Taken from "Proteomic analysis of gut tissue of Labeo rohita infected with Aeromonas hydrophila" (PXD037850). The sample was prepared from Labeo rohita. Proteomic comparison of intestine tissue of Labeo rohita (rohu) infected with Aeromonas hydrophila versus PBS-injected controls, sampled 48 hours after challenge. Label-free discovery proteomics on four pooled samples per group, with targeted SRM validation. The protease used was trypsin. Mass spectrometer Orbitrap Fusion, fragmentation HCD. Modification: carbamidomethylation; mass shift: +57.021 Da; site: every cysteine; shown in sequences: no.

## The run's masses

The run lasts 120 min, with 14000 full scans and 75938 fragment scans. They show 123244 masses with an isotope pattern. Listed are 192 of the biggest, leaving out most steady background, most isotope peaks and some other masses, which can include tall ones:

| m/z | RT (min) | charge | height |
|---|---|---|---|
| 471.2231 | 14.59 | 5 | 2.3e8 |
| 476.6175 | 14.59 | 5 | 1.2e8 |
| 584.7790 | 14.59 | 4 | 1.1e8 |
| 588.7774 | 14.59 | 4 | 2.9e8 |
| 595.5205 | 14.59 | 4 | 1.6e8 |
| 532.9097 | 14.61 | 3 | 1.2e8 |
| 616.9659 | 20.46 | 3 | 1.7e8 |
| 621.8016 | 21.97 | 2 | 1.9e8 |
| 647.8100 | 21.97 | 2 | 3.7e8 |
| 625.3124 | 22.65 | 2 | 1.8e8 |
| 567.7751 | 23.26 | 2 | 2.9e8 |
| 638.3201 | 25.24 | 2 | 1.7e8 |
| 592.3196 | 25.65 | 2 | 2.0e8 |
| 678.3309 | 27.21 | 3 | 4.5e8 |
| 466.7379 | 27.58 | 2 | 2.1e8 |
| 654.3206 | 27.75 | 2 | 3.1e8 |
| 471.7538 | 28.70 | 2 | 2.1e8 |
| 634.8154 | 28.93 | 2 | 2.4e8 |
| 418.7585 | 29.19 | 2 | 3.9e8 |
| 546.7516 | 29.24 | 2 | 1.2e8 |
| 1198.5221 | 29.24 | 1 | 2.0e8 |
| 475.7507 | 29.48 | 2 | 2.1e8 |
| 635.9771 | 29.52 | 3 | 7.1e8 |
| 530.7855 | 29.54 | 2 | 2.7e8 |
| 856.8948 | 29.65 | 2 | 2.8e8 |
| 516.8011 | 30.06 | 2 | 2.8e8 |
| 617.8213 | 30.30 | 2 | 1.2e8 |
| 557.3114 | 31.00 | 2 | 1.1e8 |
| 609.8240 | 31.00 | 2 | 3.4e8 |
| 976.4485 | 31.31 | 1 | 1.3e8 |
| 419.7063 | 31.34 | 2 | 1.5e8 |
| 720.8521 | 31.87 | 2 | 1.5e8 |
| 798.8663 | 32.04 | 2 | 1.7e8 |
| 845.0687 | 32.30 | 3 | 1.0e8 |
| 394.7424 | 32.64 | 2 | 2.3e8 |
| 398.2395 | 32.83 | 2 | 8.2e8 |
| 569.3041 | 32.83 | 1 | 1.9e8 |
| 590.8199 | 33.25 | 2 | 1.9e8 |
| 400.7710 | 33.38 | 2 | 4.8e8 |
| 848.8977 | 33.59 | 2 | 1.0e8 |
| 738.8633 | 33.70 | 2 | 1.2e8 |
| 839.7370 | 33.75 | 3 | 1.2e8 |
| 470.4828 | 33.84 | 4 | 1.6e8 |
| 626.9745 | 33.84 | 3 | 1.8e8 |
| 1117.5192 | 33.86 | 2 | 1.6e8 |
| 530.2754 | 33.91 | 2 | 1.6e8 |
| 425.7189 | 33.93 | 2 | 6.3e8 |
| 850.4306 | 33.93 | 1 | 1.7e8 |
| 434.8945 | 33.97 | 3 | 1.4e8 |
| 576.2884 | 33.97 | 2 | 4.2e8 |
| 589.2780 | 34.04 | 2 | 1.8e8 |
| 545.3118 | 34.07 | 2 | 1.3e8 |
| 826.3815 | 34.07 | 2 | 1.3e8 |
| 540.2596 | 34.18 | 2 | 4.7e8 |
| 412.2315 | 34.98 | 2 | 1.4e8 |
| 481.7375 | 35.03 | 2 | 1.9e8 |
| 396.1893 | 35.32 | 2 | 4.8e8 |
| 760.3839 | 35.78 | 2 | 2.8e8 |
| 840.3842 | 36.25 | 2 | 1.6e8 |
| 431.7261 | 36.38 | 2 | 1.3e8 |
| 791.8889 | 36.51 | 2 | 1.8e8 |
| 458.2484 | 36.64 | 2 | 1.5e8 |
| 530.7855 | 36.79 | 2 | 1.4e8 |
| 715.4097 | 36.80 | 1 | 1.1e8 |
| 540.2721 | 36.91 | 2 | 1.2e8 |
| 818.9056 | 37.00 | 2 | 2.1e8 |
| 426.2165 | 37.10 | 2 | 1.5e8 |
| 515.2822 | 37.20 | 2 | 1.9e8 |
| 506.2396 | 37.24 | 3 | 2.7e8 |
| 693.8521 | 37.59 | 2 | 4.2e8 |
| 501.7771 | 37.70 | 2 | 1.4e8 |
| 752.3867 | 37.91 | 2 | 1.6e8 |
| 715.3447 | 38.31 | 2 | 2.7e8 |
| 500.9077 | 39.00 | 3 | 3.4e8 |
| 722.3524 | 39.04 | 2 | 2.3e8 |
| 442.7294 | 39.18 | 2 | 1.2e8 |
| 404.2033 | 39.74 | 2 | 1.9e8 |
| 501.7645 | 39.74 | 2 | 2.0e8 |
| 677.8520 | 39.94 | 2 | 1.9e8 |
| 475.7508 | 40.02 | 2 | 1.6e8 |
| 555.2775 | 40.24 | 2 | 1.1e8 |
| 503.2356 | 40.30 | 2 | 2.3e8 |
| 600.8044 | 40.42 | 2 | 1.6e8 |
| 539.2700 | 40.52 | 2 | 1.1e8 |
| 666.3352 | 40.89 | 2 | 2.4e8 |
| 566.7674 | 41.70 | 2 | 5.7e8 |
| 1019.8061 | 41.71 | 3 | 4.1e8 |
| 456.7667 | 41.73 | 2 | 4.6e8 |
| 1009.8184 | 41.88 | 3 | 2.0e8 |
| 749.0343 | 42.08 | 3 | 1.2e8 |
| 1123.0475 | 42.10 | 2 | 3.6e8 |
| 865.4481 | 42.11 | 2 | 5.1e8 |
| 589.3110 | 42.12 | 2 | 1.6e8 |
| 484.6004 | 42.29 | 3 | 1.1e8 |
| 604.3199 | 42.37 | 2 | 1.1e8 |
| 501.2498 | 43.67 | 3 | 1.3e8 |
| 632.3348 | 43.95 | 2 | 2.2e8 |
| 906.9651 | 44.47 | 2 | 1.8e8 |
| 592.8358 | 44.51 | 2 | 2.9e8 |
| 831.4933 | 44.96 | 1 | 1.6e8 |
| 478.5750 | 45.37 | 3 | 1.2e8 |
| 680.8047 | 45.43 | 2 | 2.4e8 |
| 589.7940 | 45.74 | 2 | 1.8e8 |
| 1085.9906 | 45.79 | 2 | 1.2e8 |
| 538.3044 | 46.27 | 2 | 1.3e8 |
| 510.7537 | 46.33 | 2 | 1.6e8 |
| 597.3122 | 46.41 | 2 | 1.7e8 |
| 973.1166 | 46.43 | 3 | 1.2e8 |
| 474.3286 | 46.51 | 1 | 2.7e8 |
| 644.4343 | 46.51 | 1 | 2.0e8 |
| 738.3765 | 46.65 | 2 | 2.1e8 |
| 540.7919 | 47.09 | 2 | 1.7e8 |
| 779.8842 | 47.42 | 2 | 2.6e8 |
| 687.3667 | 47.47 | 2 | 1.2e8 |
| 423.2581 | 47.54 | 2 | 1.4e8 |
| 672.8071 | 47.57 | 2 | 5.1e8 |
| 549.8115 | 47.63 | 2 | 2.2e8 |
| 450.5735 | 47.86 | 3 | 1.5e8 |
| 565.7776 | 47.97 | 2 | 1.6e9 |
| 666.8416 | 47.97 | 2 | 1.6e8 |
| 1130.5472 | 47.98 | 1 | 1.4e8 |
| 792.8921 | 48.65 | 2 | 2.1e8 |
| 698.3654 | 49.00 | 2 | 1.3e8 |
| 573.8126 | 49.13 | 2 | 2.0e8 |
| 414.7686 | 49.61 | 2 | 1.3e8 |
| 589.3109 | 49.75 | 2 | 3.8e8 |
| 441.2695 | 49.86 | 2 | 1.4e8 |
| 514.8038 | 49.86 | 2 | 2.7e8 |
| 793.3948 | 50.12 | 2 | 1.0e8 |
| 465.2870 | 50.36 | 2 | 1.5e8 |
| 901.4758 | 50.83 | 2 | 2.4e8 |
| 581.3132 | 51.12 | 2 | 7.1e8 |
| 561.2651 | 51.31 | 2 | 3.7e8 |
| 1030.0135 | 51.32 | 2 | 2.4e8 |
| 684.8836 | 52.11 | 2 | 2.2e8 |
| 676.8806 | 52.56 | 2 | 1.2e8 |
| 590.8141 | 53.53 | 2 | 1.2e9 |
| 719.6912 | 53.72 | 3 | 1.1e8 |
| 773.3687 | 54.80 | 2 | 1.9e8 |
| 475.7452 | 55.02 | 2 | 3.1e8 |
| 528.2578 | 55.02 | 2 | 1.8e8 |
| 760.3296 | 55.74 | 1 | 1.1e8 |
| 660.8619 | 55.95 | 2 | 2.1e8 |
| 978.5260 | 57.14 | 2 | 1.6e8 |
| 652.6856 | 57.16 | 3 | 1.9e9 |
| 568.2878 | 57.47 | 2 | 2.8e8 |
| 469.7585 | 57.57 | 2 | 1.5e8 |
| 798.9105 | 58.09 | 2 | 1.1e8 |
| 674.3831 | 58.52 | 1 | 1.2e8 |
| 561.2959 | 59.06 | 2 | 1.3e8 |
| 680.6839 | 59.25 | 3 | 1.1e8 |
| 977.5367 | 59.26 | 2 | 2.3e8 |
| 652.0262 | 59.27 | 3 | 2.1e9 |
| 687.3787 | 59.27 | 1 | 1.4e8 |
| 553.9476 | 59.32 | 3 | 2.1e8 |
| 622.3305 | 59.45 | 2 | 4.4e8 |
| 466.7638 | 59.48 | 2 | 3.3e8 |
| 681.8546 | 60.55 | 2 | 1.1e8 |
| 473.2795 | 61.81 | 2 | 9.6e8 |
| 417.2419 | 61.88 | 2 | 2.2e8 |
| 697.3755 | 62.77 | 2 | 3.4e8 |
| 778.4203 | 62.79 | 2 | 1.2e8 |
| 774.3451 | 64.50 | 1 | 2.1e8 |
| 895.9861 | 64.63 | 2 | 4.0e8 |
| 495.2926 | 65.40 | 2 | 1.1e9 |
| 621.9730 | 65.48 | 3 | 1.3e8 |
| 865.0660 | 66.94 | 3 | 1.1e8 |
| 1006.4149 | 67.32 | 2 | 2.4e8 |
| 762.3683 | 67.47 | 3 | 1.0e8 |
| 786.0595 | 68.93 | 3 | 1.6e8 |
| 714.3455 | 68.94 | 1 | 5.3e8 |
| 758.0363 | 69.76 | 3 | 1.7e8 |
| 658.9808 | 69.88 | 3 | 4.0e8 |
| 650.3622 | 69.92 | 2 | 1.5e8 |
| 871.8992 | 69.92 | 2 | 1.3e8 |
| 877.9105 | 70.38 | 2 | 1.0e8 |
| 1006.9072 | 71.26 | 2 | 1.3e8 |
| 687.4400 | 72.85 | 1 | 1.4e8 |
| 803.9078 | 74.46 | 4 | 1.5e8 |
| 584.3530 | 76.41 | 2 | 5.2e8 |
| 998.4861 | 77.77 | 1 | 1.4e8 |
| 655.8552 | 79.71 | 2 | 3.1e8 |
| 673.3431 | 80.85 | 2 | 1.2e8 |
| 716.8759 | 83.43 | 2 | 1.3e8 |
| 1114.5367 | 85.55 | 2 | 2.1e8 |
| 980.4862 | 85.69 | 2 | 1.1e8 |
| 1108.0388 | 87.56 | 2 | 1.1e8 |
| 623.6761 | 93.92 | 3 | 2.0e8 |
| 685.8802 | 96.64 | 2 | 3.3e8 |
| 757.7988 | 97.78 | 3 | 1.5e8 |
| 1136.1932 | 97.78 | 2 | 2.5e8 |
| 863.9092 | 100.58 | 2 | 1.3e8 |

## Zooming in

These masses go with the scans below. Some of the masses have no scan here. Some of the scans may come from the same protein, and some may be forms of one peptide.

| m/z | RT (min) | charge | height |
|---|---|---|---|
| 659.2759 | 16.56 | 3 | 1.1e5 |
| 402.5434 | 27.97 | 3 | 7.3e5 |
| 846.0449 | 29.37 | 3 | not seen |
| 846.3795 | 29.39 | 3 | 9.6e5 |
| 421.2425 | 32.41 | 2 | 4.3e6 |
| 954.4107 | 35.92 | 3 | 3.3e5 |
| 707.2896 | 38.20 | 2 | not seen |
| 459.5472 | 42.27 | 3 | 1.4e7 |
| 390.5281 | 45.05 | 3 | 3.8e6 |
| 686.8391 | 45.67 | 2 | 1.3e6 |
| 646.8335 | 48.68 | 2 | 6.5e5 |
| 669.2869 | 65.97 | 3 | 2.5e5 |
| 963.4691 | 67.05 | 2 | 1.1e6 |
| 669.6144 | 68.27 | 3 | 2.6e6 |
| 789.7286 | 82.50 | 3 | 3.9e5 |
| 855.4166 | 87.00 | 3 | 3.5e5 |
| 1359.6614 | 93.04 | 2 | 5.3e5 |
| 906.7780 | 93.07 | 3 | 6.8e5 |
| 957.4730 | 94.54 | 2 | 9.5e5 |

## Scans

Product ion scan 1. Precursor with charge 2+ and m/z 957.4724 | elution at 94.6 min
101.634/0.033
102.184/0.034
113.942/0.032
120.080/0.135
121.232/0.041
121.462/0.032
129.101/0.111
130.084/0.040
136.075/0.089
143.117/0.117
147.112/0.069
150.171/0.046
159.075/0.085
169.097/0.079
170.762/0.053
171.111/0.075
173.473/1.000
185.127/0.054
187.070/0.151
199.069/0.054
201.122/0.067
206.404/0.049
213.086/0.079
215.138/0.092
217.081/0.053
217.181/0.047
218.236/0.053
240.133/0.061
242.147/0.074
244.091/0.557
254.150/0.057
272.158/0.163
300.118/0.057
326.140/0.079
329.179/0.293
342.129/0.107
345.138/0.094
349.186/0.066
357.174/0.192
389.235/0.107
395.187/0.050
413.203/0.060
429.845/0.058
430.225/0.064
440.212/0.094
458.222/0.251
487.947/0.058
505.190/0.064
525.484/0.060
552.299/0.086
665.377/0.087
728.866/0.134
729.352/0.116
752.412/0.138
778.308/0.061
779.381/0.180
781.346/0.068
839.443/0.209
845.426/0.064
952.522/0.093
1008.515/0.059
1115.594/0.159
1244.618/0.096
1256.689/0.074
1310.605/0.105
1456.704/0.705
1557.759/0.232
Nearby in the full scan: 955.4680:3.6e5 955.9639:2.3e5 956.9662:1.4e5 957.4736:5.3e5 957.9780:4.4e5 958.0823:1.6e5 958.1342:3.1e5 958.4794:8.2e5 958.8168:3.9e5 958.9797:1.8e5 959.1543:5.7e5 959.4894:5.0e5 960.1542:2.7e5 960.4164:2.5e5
Assignments: 147.11 = y1, 389.24 = y3, 552.30 = y4, 665.38 = y5, 752.41 = y6, 839.44 = y7, 952.52 = y8, 1115.59 = y9, 1244.62 = y10, 1456.70 = y12, 728.87 = y12++, 1557.76 = y13, 779.38 = y13++, 187.07 = b2, 244.09 = b3, 357.17 = b4, 458.22 = b5, 129.10 = y1-H2O, 130.08 = y1-NH3, 440.21 = b5-H2O, 159.08 = a2, 329.18 = a4, 430.23 = a5, 143.12 = internal GI-CO, 171.11 = internal GI, 201.12 = internal LS, 213.09 = internal PD, 215.14 = internal IT, 242.15 = internal AGI, 254.15 = internal GIT-H2O, 272.16 = internal GIT, 342.13 = internal PDE, 505.19 = internal PDEY, 136.08 = immonium Y
Putative IDs:
  DAGITPDEYLSSLYLEK (firm, 99%)

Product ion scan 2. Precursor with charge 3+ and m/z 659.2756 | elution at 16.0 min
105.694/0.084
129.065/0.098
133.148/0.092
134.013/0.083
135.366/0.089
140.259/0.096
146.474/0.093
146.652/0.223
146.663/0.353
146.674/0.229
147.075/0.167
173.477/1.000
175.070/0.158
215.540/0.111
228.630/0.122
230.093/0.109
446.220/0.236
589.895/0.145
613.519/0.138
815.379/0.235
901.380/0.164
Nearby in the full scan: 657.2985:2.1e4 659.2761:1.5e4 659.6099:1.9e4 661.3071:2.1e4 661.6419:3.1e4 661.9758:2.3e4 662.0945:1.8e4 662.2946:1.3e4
Assignments: 446.22 = y4, 815.38 = y8, 901.38 = y18++, 175.07 = b2, 147.08 = a2
Putative IDs:
  SSDGEDSSHTSAPSGQPSDK (tentative, 60%)
  other (tentative, 40%)

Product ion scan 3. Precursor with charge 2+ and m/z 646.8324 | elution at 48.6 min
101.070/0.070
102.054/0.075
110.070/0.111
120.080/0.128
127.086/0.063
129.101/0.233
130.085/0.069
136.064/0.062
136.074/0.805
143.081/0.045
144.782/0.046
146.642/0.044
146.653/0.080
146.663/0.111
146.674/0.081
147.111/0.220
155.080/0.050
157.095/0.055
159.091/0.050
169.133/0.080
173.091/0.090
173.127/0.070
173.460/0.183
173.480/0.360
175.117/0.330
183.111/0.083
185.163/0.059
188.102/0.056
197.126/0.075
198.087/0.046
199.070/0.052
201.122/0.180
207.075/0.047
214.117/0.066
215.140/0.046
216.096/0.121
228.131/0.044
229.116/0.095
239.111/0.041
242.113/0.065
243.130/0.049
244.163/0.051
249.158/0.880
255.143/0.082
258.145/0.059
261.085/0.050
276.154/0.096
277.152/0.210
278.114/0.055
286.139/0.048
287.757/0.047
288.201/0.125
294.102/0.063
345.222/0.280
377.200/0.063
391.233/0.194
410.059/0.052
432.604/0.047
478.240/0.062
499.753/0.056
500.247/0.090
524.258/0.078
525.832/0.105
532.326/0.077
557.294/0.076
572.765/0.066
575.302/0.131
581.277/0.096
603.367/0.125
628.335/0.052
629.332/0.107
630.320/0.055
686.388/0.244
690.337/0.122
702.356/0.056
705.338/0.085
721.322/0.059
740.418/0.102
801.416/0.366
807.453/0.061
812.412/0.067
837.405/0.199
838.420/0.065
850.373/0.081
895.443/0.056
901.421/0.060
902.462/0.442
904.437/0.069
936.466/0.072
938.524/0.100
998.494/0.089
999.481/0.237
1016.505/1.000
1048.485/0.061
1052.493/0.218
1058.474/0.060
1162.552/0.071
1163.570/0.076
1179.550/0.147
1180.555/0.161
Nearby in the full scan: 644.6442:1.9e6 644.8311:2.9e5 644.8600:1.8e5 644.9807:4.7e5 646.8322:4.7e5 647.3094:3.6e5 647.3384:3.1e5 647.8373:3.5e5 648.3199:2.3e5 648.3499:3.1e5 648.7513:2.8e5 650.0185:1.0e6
Assignments: 175.12 = y1, 288.20 = y2, 345.22 = y3, 686.39 = y6, 801.42 = y7, 902.46 = y8, 1016.51 = y9, 277.15 = b2, 998.49 = y9-H2O, 999.48 = y9-NH3, 499.75 = y9-H2O++, 500.25 = y9-NH3++, 581.28 = y10-H2O++, 249.16 = a2, 188.10 = internal NT-CO, 198.09 = internal NT-H2O, 216.10 = internal NT, 228.13 = internal NI, 278.11 = internal YN, 136.07 = immonium Y
Putative IDs:
  LYNTDNNIGLR (firm, 99%)

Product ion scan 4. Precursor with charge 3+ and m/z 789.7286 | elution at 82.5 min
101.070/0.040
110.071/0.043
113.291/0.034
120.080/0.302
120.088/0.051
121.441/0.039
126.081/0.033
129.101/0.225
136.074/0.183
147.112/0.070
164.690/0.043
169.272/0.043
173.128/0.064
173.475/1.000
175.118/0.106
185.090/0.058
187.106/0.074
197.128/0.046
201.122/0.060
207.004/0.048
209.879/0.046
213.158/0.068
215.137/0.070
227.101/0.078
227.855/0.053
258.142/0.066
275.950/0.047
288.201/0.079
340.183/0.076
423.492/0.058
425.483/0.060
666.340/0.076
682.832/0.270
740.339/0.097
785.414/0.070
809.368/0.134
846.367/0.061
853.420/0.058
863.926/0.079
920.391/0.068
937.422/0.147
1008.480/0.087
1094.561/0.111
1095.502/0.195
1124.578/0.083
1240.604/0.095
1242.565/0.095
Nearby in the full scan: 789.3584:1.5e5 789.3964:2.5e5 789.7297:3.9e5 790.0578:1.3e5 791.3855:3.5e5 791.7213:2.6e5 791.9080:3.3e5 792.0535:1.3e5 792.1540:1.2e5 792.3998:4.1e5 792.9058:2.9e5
Assignments: 175.12 = y1, 288.20 = y2, 809.37 = y6, 937.42 = y7, 1008.48 = y8, 1095.50 = y9, 1242.57 = y10, 785.41 = b7, 1124.58 = b10, 920.39 = y7-NH3, 340.18 = internal IPE, 101.07 = immonium Q, 120.08 = immonium F, 136.07 = immonium Y
Putative IDs:
  FKPDPSIPELFSAQNEDYLR at M+1 (good, 90%)

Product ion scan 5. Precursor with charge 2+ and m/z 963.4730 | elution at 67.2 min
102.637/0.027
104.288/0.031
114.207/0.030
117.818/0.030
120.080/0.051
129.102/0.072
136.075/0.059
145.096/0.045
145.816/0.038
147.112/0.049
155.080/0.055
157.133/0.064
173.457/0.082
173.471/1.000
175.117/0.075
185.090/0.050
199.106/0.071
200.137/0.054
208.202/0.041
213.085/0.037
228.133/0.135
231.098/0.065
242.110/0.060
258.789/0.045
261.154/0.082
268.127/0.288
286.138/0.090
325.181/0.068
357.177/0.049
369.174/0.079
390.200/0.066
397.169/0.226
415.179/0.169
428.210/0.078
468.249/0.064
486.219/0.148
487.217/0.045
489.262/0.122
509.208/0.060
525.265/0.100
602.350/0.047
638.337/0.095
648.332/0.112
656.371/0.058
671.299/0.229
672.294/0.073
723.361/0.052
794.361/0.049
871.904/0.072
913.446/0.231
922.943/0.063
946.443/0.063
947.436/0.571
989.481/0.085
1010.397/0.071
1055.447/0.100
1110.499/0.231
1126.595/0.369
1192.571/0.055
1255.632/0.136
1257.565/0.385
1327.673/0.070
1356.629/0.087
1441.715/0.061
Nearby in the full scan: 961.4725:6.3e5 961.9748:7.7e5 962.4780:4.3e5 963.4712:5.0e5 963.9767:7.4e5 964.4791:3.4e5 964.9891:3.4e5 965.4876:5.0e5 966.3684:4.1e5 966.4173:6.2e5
Assignments: 147.11 = y1, 261.15 = y2, 390.20 = y3, 489.26 = y4, 602.35 = y5, 1126.60 = y10, 1255.63 = y11, 185.09 = b2, 286.14 = b3, 415.18 = b4, 486.22 = b5, 671.30 = b7, 129.10 = y1-H2O, 913.45 = y8-NH3, 268.13 = b3-H2O, 397.17 = b4-H2O, 428.21 = internal VQAE, 525.27 = internal PVQAE
Putative IDs:
  [+42.0106]-AATEANAEPVQAEIVENK (firm, 99%)

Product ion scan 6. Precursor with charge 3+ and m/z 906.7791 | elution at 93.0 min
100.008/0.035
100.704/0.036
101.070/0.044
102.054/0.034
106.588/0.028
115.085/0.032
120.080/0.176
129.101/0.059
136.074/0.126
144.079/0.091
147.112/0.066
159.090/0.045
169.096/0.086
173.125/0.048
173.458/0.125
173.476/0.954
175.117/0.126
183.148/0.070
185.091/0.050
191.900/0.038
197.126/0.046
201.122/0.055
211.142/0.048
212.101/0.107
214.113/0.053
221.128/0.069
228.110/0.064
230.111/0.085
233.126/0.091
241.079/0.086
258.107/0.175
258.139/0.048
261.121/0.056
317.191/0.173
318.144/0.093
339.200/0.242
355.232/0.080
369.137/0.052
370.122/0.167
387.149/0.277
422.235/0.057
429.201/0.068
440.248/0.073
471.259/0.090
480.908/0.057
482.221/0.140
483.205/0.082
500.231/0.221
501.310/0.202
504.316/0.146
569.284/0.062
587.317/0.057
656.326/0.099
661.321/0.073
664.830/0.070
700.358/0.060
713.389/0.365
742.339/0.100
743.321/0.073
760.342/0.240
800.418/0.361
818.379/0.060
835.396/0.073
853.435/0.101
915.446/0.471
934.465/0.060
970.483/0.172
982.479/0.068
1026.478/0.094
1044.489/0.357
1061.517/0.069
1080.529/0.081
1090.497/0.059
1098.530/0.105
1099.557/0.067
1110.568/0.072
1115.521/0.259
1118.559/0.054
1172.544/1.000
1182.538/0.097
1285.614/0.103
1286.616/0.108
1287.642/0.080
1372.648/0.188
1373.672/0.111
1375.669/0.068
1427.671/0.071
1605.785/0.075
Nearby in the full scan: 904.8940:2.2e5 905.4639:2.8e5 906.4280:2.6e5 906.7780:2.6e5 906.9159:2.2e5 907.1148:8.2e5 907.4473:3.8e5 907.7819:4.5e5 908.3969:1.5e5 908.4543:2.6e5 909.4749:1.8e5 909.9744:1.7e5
Assignments: 175.12 = y1, 317.19 = y3, 501.31 = y5, 713.39 = y7, 800.42 = y8, 915.45 = y9, 1044.49 = y10, 1115.52 = y11, 1172.54 = y12, 1372.65 = y14, 1061.52 = y20++, 258.11 = b2, 387.15 = b3, 500.23 = b4, 760.34 = b6, 970.48 = b8, 1098.53 = b9, 1026.48 = y10-H2O, 1286.62 = y24-H2O++, 241.08 = b2-NH3, 369.14 = b3-H2O, 370.12 = b3-NH3, 482.22 = b4-H2O, 483.21 = b4-NH3, 742.34 = b6-H2O, 743.32 = b6-NH3, 1080.53 = b9-H2O, 101.07 = a1, 230.11 = a2, 173.13 = internal SI-CO, 183.15 = internal LP-CO, 185.09 = internal SP, 201.12 = internal SI, 211.14 = internal LP, 233.13 = internal PY-CO, 261.12 = internal PY, 339.20 = internal PIQ, 440.25 = internal PIQT, 471.26 = internal LPYP, 587.32 = internal PIQTF, 700.36 = internal PYPIQT, 102.05 = immonium E, 120.08 = immonium F, 136.07 = immonium Y
Putative IDs:
  QEELPYPIQTFSIGAEDSPDAIAAR (firm, 99%)

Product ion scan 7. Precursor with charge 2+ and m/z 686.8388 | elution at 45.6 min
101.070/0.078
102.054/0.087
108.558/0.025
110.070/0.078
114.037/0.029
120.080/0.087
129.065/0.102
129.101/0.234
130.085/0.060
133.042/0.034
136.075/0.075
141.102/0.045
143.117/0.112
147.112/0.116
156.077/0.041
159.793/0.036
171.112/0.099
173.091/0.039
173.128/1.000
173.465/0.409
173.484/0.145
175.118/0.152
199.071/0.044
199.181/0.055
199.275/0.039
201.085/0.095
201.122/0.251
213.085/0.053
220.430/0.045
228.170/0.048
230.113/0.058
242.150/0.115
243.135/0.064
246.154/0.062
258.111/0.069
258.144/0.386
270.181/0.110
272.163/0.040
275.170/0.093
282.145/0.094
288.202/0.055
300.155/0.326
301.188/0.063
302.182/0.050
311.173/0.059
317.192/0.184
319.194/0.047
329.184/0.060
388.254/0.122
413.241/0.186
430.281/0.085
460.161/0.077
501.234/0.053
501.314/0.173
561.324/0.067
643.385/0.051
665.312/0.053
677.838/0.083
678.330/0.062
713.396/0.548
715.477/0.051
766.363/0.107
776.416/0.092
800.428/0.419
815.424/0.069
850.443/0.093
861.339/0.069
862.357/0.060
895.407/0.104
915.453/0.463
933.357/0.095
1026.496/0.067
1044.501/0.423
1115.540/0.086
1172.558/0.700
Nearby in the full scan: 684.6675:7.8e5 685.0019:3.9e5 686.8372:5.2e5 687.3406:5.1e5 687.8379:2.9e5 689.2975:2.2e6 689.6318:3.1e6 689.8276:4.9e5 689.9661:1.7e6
Against scan 6, the neutral mass is about 1345.65 Da lighter. The peaks in common include that scan's y3, y5, y7, y8, y9, y10, y11 and y12.
Assignments: 175.12 = y1, 246.15 = y2, 317.19 = y3, 430.28 = y4, 501.31 = y5, 713.40 = y7, 800.43 = y8, 915.45 = y9, 1044.50 = y10, 1115.54 = y11, 1172.56 = y12, 201.12 = b2, 258.14 = b3, 329.18 = b4, 1026.50 = y10-H2O, 311.17 = b4-H2O, 173.13 = a2, 301.19 = a4, 677.84 = precursor-H2O++, 678.33 = precursor-NH3++, 101.07 = internal GA-CO, 129.07 = internal GA, 143.12 = internal IG-CO, 171.11 = internal IG, 173.09 = internal AE-CO, 201.09 = internal AE, 213.09 = internal PD, 242.15 = internal IGA, 258.11 = internal GAE, 300.16 = internal DAI, 102.05 = immonium E
Putative IDs:
  SIGAEDSPDAIAAR (firm, 99%)

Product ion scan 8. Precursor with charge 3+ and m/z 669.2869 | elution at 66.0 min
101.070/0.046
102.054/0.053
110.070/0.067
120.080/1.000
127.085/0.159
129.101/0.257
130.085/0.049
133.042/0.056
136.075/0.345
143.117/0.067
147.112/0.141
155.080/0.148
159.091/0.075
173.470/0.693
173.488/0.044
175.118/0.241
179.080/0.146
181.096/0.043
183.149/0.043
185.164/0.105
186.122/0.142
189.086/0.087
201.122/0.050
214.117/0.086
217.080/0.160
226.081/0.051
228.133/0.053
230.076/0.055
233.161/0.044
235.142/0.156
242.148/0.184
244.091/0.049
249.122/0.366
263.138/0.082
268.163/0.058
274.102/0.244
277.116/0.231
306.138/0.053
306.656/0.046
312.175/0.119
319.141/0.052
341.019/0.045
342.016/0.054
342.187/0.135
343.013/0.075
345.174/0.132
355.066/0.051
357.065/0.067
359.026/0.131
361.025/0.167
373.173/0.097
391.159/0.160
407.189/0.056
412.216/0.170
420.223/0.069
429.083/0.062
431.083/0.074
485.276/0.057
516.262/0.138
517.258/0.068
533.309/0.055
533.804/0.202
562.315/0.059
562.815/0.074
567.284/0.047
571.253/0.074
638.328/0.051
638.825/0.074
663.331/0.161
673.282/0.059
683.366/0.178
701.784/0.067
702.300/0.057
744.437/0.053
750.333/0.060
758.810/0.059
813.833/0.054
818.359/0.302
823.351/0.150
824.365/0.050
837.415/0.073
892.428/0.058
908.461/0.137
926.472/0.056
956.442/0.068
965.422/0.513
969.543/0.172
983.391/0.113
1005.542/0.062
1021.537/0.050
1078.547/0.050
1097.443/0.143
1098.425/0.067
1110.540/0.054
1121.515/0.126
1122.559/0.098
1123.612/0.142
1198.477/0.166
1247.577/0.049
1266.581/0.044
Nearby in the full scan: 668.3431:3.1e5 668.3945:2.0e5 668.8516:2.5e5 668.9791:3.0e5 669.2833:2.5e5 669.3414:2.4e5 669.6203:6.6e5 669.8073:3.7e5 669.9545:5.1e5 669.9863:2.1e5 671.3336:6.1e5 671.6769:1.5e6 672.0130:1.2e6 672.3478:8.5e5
Assignments: 175.12 = y1, 312.18 = y2, 516.26 = y4, 663.33 = y5, 823.35 = y6, 983.39 = y7, 1097.44 = y8, 1198.48 = y9, 673.28 = y10++, 701.78 = y11++, 758.81 = y12++, 277.12 = b2, 391.16 = b3, 249.12 = a2, 102.05 = immonium E, 110.07 = immonium H, 120.08 = immonium F, 133.04 = immonium C(cam)
Putative IDs:
  FENVNGFTNCCFGFHR (firm, 99%)

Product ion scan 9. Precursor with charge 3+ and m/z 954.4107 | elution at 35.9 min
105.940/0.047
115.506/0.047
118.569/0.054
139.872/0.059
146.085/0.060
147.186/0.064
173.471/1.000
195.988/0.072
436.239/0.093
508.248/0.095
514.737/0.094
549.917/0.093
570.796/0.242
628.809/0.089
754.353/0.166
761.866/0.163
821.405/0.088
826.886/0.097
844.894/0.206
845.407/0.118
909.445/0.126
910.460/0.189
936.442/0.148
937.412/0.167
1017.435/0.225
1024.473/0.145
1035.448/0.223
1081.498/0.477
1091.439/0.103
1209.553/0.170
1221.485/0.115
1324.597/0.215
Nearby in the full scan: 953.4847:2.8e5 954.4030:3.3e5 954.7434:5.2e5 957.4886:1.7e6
Assignments: 436.24 = y4, 909.45 = y9, 1024.47 = y10, 1081.50 = y11, 1209.55 = y13, 1324.60 = y14, 1091.44 = b11
Putative IDs:
  STDESKDAEGAEGTSADGAGDSGTLDSTTK at M+1 (tentative, 60%)
  other (tentative, 40%)

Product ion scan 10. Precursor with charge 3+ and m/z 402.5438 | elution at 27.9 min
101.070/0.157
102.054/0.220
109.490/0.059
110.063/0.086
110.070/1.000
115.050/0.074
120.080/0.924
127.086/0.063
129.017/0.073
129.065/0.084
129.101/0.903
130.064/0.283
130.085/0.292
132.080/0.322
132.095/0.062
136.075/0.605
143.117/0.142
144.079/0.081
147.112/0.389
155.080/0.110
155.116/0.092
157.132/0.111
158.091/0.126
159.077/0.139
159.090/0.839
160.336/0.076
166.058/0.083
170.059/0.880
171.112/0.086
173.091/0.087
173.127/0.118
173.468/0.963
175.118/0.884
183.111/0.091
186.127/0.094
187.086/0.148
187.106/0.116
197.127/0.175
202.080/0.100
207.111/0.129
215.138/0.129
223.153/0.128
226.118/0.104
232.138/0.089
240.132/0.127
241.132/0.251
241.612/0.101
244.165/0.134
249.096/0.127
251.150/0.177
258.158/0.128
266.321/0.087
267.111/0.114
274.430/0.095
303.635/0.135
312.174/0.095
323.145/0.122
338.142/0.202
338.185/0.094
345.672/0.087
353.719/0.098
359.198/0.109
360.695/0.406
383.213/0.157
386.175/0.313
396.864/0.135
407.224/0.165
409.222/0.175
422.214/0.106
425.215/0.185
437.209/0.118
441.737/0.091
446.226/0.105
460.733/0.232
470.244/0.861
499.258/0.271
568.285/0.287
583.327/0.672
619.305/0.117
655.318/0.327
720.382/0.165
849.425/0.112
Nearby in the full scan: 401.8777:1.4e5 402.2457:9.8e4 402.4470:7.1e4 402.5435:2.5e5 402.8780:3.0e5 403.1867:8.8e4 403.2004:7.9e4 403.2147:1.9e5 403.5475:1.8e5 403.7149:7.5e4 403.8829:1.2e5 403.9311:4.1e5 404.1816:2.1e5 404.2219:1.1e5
Assignments: 175.12 = y1, 312.17 = y2, 383.21 = y3, 470.24 = y4, 583.33 = y5, 720.38 = y6, 360.70 = y6++, 849.43 = y7, 425.22 = y7++, 460.73 = y8++, 158.09 = y1-NH3, 258.16 = a2, 396.86 = precursor-NH3+++, 338.14 = internal AEH, 437.21 = internal VAEH, 102.05 = immonium E, 110.07 = immonium H, 159.09 = immonium W
Putative IDs:
  WVAEHLSAHR (firm, 99%)

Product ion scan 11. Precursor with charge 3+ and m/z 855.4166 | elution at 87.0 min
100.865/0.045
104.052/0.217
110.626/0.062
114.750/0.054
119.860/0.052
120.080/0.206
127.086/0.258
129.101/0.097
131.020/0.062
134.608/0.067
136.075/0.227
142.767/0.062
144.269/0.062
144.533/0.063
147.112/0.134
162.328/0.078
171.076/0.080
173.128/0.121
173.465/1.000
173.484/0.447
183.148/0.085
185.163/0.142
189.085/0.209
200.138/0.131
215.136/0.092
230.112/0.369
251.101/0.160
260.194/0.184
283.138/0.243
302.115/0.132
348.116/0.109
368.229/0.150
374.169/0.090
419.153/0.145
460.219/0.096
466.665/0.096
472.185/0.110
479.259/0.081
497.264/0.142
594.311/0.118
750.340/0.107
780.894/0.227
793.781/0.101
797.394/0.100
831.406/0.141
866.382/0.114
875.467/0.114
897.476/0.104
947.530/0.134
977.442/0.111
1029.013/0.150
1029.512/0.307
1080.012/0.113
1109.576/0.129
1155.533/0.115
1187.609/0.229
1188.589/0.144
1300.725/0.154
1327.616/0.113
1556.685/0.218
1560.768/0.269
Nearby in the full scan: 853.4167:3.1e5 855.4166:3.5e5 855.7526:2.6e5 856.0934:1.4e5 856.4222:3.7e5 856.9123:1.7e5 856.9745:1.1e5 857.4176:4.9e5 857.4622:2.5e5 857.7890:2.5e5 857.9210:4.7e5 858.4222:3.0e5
Assignments: 147.11 = y1, 260.19 = y2, 1187.61 = y10, 594.31 = y10++, 1560.77 = y13, 780.89 = y13++, 831.41 = y14++, 1029.01 = y18++, 1188.59 = y21++, 189.09 = b2, 129.10 = y1-H2O, 171.08 = b2-H2O, 302.12 = b3-H2O, 283.14 = internal PAN, 374.17 = internal PFE, 497.26 = internal PANIT, 104.05 = immonium M, 120.08 = immonium F, 1029.51 = y18++ isotope
Putative IDs:
  TSMSTPANITPFEPGHFQVFDLK (good, 90%)

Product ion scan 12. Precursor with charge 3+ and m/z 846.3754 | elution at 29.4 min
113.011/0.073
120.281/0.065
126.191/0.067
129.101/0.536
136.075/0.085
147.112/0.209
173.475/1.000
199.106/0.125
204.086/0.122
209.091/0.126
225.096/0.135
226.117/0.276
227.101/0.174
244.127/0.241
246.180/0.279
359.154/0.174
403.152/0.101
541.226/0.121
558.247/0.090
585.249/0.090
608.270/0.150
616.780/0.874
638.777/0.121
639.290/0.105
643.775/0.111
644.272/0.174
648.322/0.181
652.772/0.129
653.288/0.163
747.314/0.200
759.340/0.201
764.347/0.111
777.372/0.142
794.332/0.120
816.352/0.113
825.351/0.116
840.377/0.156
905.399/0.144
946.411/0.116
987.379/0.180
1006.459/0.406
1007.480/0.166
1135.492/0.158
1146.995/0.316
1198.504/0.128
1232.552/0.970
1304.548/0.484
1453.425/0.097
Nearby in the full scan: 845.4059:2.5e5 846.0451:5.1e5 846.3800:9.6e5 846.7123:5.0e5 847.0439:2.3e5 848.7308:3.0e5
Assignments: 147.11 = y1, 246.18 = y2, 648.32 = y6, 1006.46 = y9, 1135.49 = y10, 1232.55 = y11, 616.78 = y11++, 1147.00 = y21++, 244.13 = b2, 359.15 = b3, 747.31 = b7, 1304.55 = b12, 652.77 = b12++, 816.35 = b15++, 129.10 = y1-H2O, 759.34 = y7-NH3, 608.27 = y11-NH3++, 226.12 = b2-H2O, 227.10 = b2-NH3, 643.78 = b12-H2O++, 644.27 = b12-NH3++, 585.25 = internal PETEQ
Putative IDs:
  DKDSSDVKDENAPETEQGTEDVK at M+1 (good, 90%)

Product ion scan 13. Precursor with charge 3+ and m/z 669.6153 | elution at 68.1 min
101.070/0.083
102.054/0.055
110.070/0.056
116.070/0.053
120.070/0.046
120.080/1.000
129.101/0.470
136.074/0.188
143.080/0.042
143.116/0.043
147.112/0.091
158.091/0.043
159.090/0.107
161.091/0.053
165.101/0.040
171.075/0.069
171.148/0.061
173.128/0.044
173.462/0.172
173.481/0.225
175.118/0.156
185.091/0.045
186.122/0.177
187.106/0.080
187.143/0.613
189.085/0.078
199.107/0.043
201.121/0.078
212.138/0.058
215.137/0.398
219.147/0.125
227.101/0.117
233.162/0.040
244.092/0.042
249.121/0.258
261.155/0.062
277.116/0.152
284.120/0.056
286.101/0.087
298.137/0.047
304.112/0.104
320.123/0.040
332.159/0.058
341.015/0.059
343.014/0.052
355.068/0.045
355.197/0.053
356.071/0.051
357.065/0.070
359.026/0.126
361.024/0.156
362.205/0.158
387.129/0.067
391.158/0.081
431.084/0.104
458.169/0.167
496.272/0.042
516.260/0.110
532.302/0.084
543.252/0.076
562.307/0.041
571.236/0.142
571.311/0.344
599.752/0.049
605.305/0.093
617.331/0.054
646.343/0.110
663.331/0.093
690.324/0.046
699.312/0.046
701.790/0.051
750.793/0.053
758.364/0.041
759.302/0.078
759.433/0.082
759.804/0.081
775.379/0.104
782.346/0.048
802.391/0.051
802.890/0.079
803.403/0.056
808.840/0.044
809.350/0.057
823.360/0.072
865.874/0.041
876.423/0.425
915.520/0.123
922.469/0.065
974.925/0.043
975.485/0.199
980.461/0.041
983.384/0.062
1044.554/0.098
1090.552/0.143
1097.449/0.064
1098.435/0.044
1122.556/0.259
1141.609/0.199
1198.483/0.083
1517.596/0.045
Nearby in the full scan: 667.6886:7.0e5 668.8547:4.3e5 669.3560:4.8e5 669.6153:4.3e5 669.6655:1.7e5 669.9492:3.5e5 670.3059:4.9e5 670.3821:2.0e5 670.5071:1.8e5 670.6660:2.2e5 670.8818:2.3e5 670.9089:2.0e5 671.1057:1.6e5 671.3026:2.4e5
Against scan 8, this peptide measures about 0.99 Da heavier. Recurring here: that scan's y1, y4, y5, y6, y7, y8, y9 and y11++. Shifted by that mass, divided by the ion's charge: that scan's y12++ to 759.30.
Assignments: 175.12 = y1, 516.26 = y4, 663.33 = y5, 823.36 = y6, 983.38 = y7, 1097.45 = y8, 1198.48 = y9, 599.75 = y9++, 701.79 = y11++, 1517.60 = y12, 759.30 = y12++, 808.84 = y13++, 277.12 = b2, 391.16 = b3, 809.35 = b7, 158.09 = y1-NH3, 750.79 = y12-NH3++, 249.12 = a2, 320.12 = internal N[+0.9840]GF, 102.05 = immonium E, 110.07 = immonium H, 120.08 = immonium F, 759.80 = y12++ isotope
Putative IDs:
  FENVN[+0.9840]GFTNCCFGFHR (firm, 98%)

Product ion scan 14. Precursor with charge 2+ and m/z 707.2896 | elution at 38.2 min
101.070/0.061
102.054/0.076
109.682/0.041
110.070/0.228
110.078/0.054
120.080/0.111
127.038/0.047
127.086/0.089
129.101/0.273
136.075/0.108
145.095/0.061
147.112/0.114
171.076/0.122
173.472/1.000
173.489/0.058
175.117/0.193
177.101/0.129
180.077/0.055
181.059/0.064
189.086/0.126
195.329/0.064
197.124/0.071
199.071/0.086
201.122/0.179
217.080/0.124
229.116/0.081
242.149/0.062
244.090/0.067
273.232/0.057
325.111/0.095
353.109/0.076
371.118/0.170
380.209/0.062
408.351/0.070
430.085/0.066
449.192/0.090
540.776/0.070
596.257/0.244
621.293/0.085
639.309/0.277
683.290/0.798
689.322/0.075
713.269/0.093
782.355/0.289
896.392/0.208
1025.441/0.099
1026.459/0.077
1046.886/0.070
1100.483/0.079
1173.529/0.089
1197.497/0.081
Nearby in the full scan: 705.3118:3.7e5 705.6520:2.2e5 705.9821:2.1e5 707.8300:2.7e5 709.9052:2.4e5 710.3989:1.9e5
Assignments: 175.12 = y1, 449.19 = y3, 596.26 = y4, 683.29 = y5, 782.36 = y6, 896.39 = y7, 1025.44 = y8, 1197.50 = y10, 217.08 = b2, 199.07 = b2-H2O, 371.12 = b4-H2O, 713.27 = b7-H2O, 102.05 = a1, 189.09 = a2, 120.08 = immonium F
Putative IDs:
  ESGDENVSFNCR (firm, 99%)

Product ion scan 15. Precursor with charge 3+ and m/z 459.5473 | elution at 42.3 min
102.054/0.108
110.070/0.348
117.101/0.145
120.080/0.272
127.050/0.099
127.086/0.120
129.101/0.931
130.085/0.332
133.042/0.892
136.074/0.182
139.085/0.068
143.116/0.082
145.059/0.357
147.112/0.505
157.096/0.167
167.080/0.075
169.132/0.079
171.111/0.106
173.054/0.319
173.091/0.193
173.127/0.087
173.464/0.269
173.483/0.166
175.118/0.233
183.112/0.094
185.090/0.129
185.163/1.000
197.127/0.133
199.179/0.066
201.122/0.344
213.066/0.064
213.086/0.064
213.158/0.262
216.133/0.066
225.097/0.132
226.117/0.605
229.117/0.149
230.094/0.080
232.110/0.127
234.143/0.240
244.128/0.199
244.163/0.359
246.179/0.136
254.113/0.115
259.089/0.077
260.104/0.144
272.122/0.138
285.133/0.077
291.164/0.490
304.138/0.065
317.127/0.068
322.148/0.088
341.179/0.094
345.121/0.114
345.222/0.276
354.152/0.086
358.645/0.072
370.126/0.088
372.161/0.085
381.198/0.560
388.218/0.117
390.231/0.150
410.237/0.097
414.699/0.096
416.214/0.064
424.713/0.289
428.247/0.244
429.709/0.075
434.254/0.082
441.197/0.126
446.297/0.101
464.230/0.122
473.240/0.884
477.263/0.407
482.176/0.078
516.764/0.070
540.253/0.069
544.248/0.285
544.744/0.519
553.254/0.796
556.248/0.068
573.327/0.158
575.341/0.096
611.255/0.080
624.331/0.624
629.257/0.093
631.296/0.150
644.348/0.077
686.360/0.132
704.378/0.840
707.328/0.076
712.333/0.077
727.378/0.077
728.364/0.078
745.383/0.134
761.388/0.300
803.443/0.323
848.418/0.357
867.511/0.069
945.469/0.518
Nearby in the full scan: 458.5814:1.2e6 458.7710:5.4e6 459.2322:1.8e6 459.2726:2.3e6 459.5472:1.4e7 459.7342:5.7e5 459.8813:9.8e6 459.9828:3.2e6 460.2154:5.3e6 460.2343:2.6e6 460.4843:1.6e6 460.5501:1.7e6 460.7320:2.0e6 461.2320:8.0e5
Assignments: no ion series assigned
Putative IDs: unknown

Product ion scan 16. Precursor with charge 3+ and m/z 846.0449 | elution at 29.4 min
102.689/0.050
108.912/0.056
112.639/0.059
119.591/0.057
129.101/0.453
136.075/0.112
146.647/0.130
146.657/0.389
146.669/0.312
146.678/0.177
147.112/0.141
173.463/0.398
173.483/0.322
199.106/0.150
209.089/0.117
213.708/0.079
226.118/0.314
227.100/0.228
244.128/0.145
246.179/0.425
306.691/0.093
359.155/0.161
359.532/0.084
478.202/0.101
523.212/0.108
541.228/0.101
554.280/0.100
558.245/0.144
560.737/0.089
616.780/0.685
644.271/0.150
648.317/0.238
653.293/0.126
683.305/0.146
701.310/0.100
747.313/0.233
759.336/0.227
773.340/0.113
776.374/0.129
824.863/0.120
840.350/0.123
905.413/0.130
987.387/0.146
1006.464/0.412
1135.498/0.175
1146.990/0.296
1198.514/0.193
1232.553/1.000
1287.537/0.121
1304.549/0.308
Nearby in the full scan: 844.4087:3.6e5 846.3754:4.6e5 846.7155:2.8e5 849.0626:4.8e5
Assignments: 147.11 = y1, 246.18 = y2, 648.32 = y6, 776.37 = y7, 905.41 = y8, 1006.46 = y9, 1135.50 = y10, 1232.55 = y11, 616.78 = y11++, 1146.99 = y21++, 244.13 = b2, 359.16 = b3, 747.31 = b7, 1304.55 = b12, 701.31 = b13++, 129.10 = y1-H2O, 759.34 = y7-NH3, 226.12 = b2-H2O, 227.10 = b2-NH3, 1287.54 = b12-NH3, 644.27 = b12-NH3++, 840.35 = precursor-NH3+++
Putative IDs:
  DKDSSDVKDENAPETEQGTEDVK (firm, 99%)

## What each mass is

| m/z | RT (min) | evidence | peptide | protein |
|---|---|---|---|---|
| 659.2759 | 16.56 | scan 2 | SSDGEDSSHTSAPSGQPSDK (uncertain) | E3 ubiquitin-protein ligase rnf213-alpha (A0ABQ8M0Z0), if the peptide is right |
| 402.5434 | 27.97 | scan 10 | WVAEHLSAHR | Nuclease EXOG, mitochondrial (A0ABQ8LEF1) |
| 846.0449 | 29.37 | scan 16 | DKDSSDVKDENAPETEQGTEDVK | E3 ubiquitin-protein ligase rnf213-alpha (A0ABQ8M0Z0) |
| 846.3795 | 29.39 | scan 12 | DKDSSDVKDENAPETEQGTEDVK at M+1 | E3 ubiquitin-protein ligase rnf213-alpha (A0ABQ8M0Z0) |
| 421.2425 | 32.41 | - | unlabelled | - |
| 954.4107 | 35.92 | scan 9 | STDESKDAEGAEGTSADGAGDSGTLDSTTK at M+1 (uncertain) | E3 ubiquitin-protein ligase rnf213-alpha (A0ABQ8M0Z0), if the peptide is right |
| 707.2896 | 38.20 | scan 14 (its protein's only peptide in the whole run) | ESGDENVSFNCR | Cytosolic endo-beta-N-acetylglucosaminidase (A0A498NMU5) (rests on one peptide) |
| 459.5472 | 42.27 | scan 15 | unlabelled | - |
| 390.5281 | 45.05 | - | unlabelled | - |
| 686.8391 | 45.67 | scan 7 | SIGAEDSPDAIAAR | Asparagine synthetase [glutamine-hydrolyzing] (A0ABQ8LPR8) |
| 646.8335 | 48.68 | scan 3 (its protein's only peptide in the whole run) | LYNTDNNIGLR | Tetraspanin-9 (A0A498MYV7) (rests on one peptide) |
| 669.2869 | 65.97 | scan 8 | FENVNGFTNCCFGFHR | Asparagine synthetase [glutamine-hydrolyzing] (A0ABQ8LPR8) |
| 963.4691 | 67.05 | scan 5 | [+42.0106]-AATEANAEPVQAEIVENK | E3 ubiquitin-protein ligase rnf213-alpha (A0ABQ8M0Z0) |
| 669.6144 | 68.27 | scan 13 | FENVN[+0.9840]GFTNCCFGFHR | Asparagine synthetase [glutamine-hydrolyzing] (A0ABQ8LPR8) |
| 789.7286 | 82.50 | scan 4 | FKPDPSIPELFSAQNEDYLR at M+1 | Nuclease EXOG, mitochondrial (A0ABQ8LEF1) |
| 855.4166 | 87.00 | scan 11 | TSMSTPANITPFEPGHFQVFDLK | Asparagine synthetase [glutamine-hydrolyzing] (A0ABQ8LPR8) |
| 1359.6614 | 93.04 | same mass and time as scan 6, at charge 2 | QEELPYPIQTFSIGAEDSPDAIAAR | Asparagine synthetase [glutamine-hydrolyzing] (A0ABQ8LPR8) |
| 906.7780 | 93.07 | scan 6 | QEELPYPIQTFSIGAEDSPDAIAAR | Asparagine synthetase [glutamine-hydrolyzing] (A0ABQ8LPR8) |
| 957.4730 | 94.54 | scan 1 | DAGITPDEYLSSLYLEK | Nuclease EXOG, mitochondrial (A0ABQ8LEF1) |

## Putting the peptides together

- Scans 1, 4 and 10: 3 peptides of Nuclease EXOG, mitochondrial (H4Q32_019850, A0ABQ8LEF1). These scans cover residues 136-145, 157-176 and 356-372 of its 388 residues.
- Scans 5, 12 and 16: 2 peptides of E3 ubiquitin-protein ligase rnf213-alpha (H4Q32_013214, A0ABQ8M0Z0). These scans cover residues 2-19 and 316-338 of its 781 residues. Scans 2 and 9 may belong here too.
- Scans 6, 7, 8, 11 and 13: 4 peptides of Asparagine synthetase [glutamine-hydrolyzing] (H4Q32_005919, A0ABQ8LPR8). These scans cover residues 34-49, 82-104 and 189-213 of its 474 residues.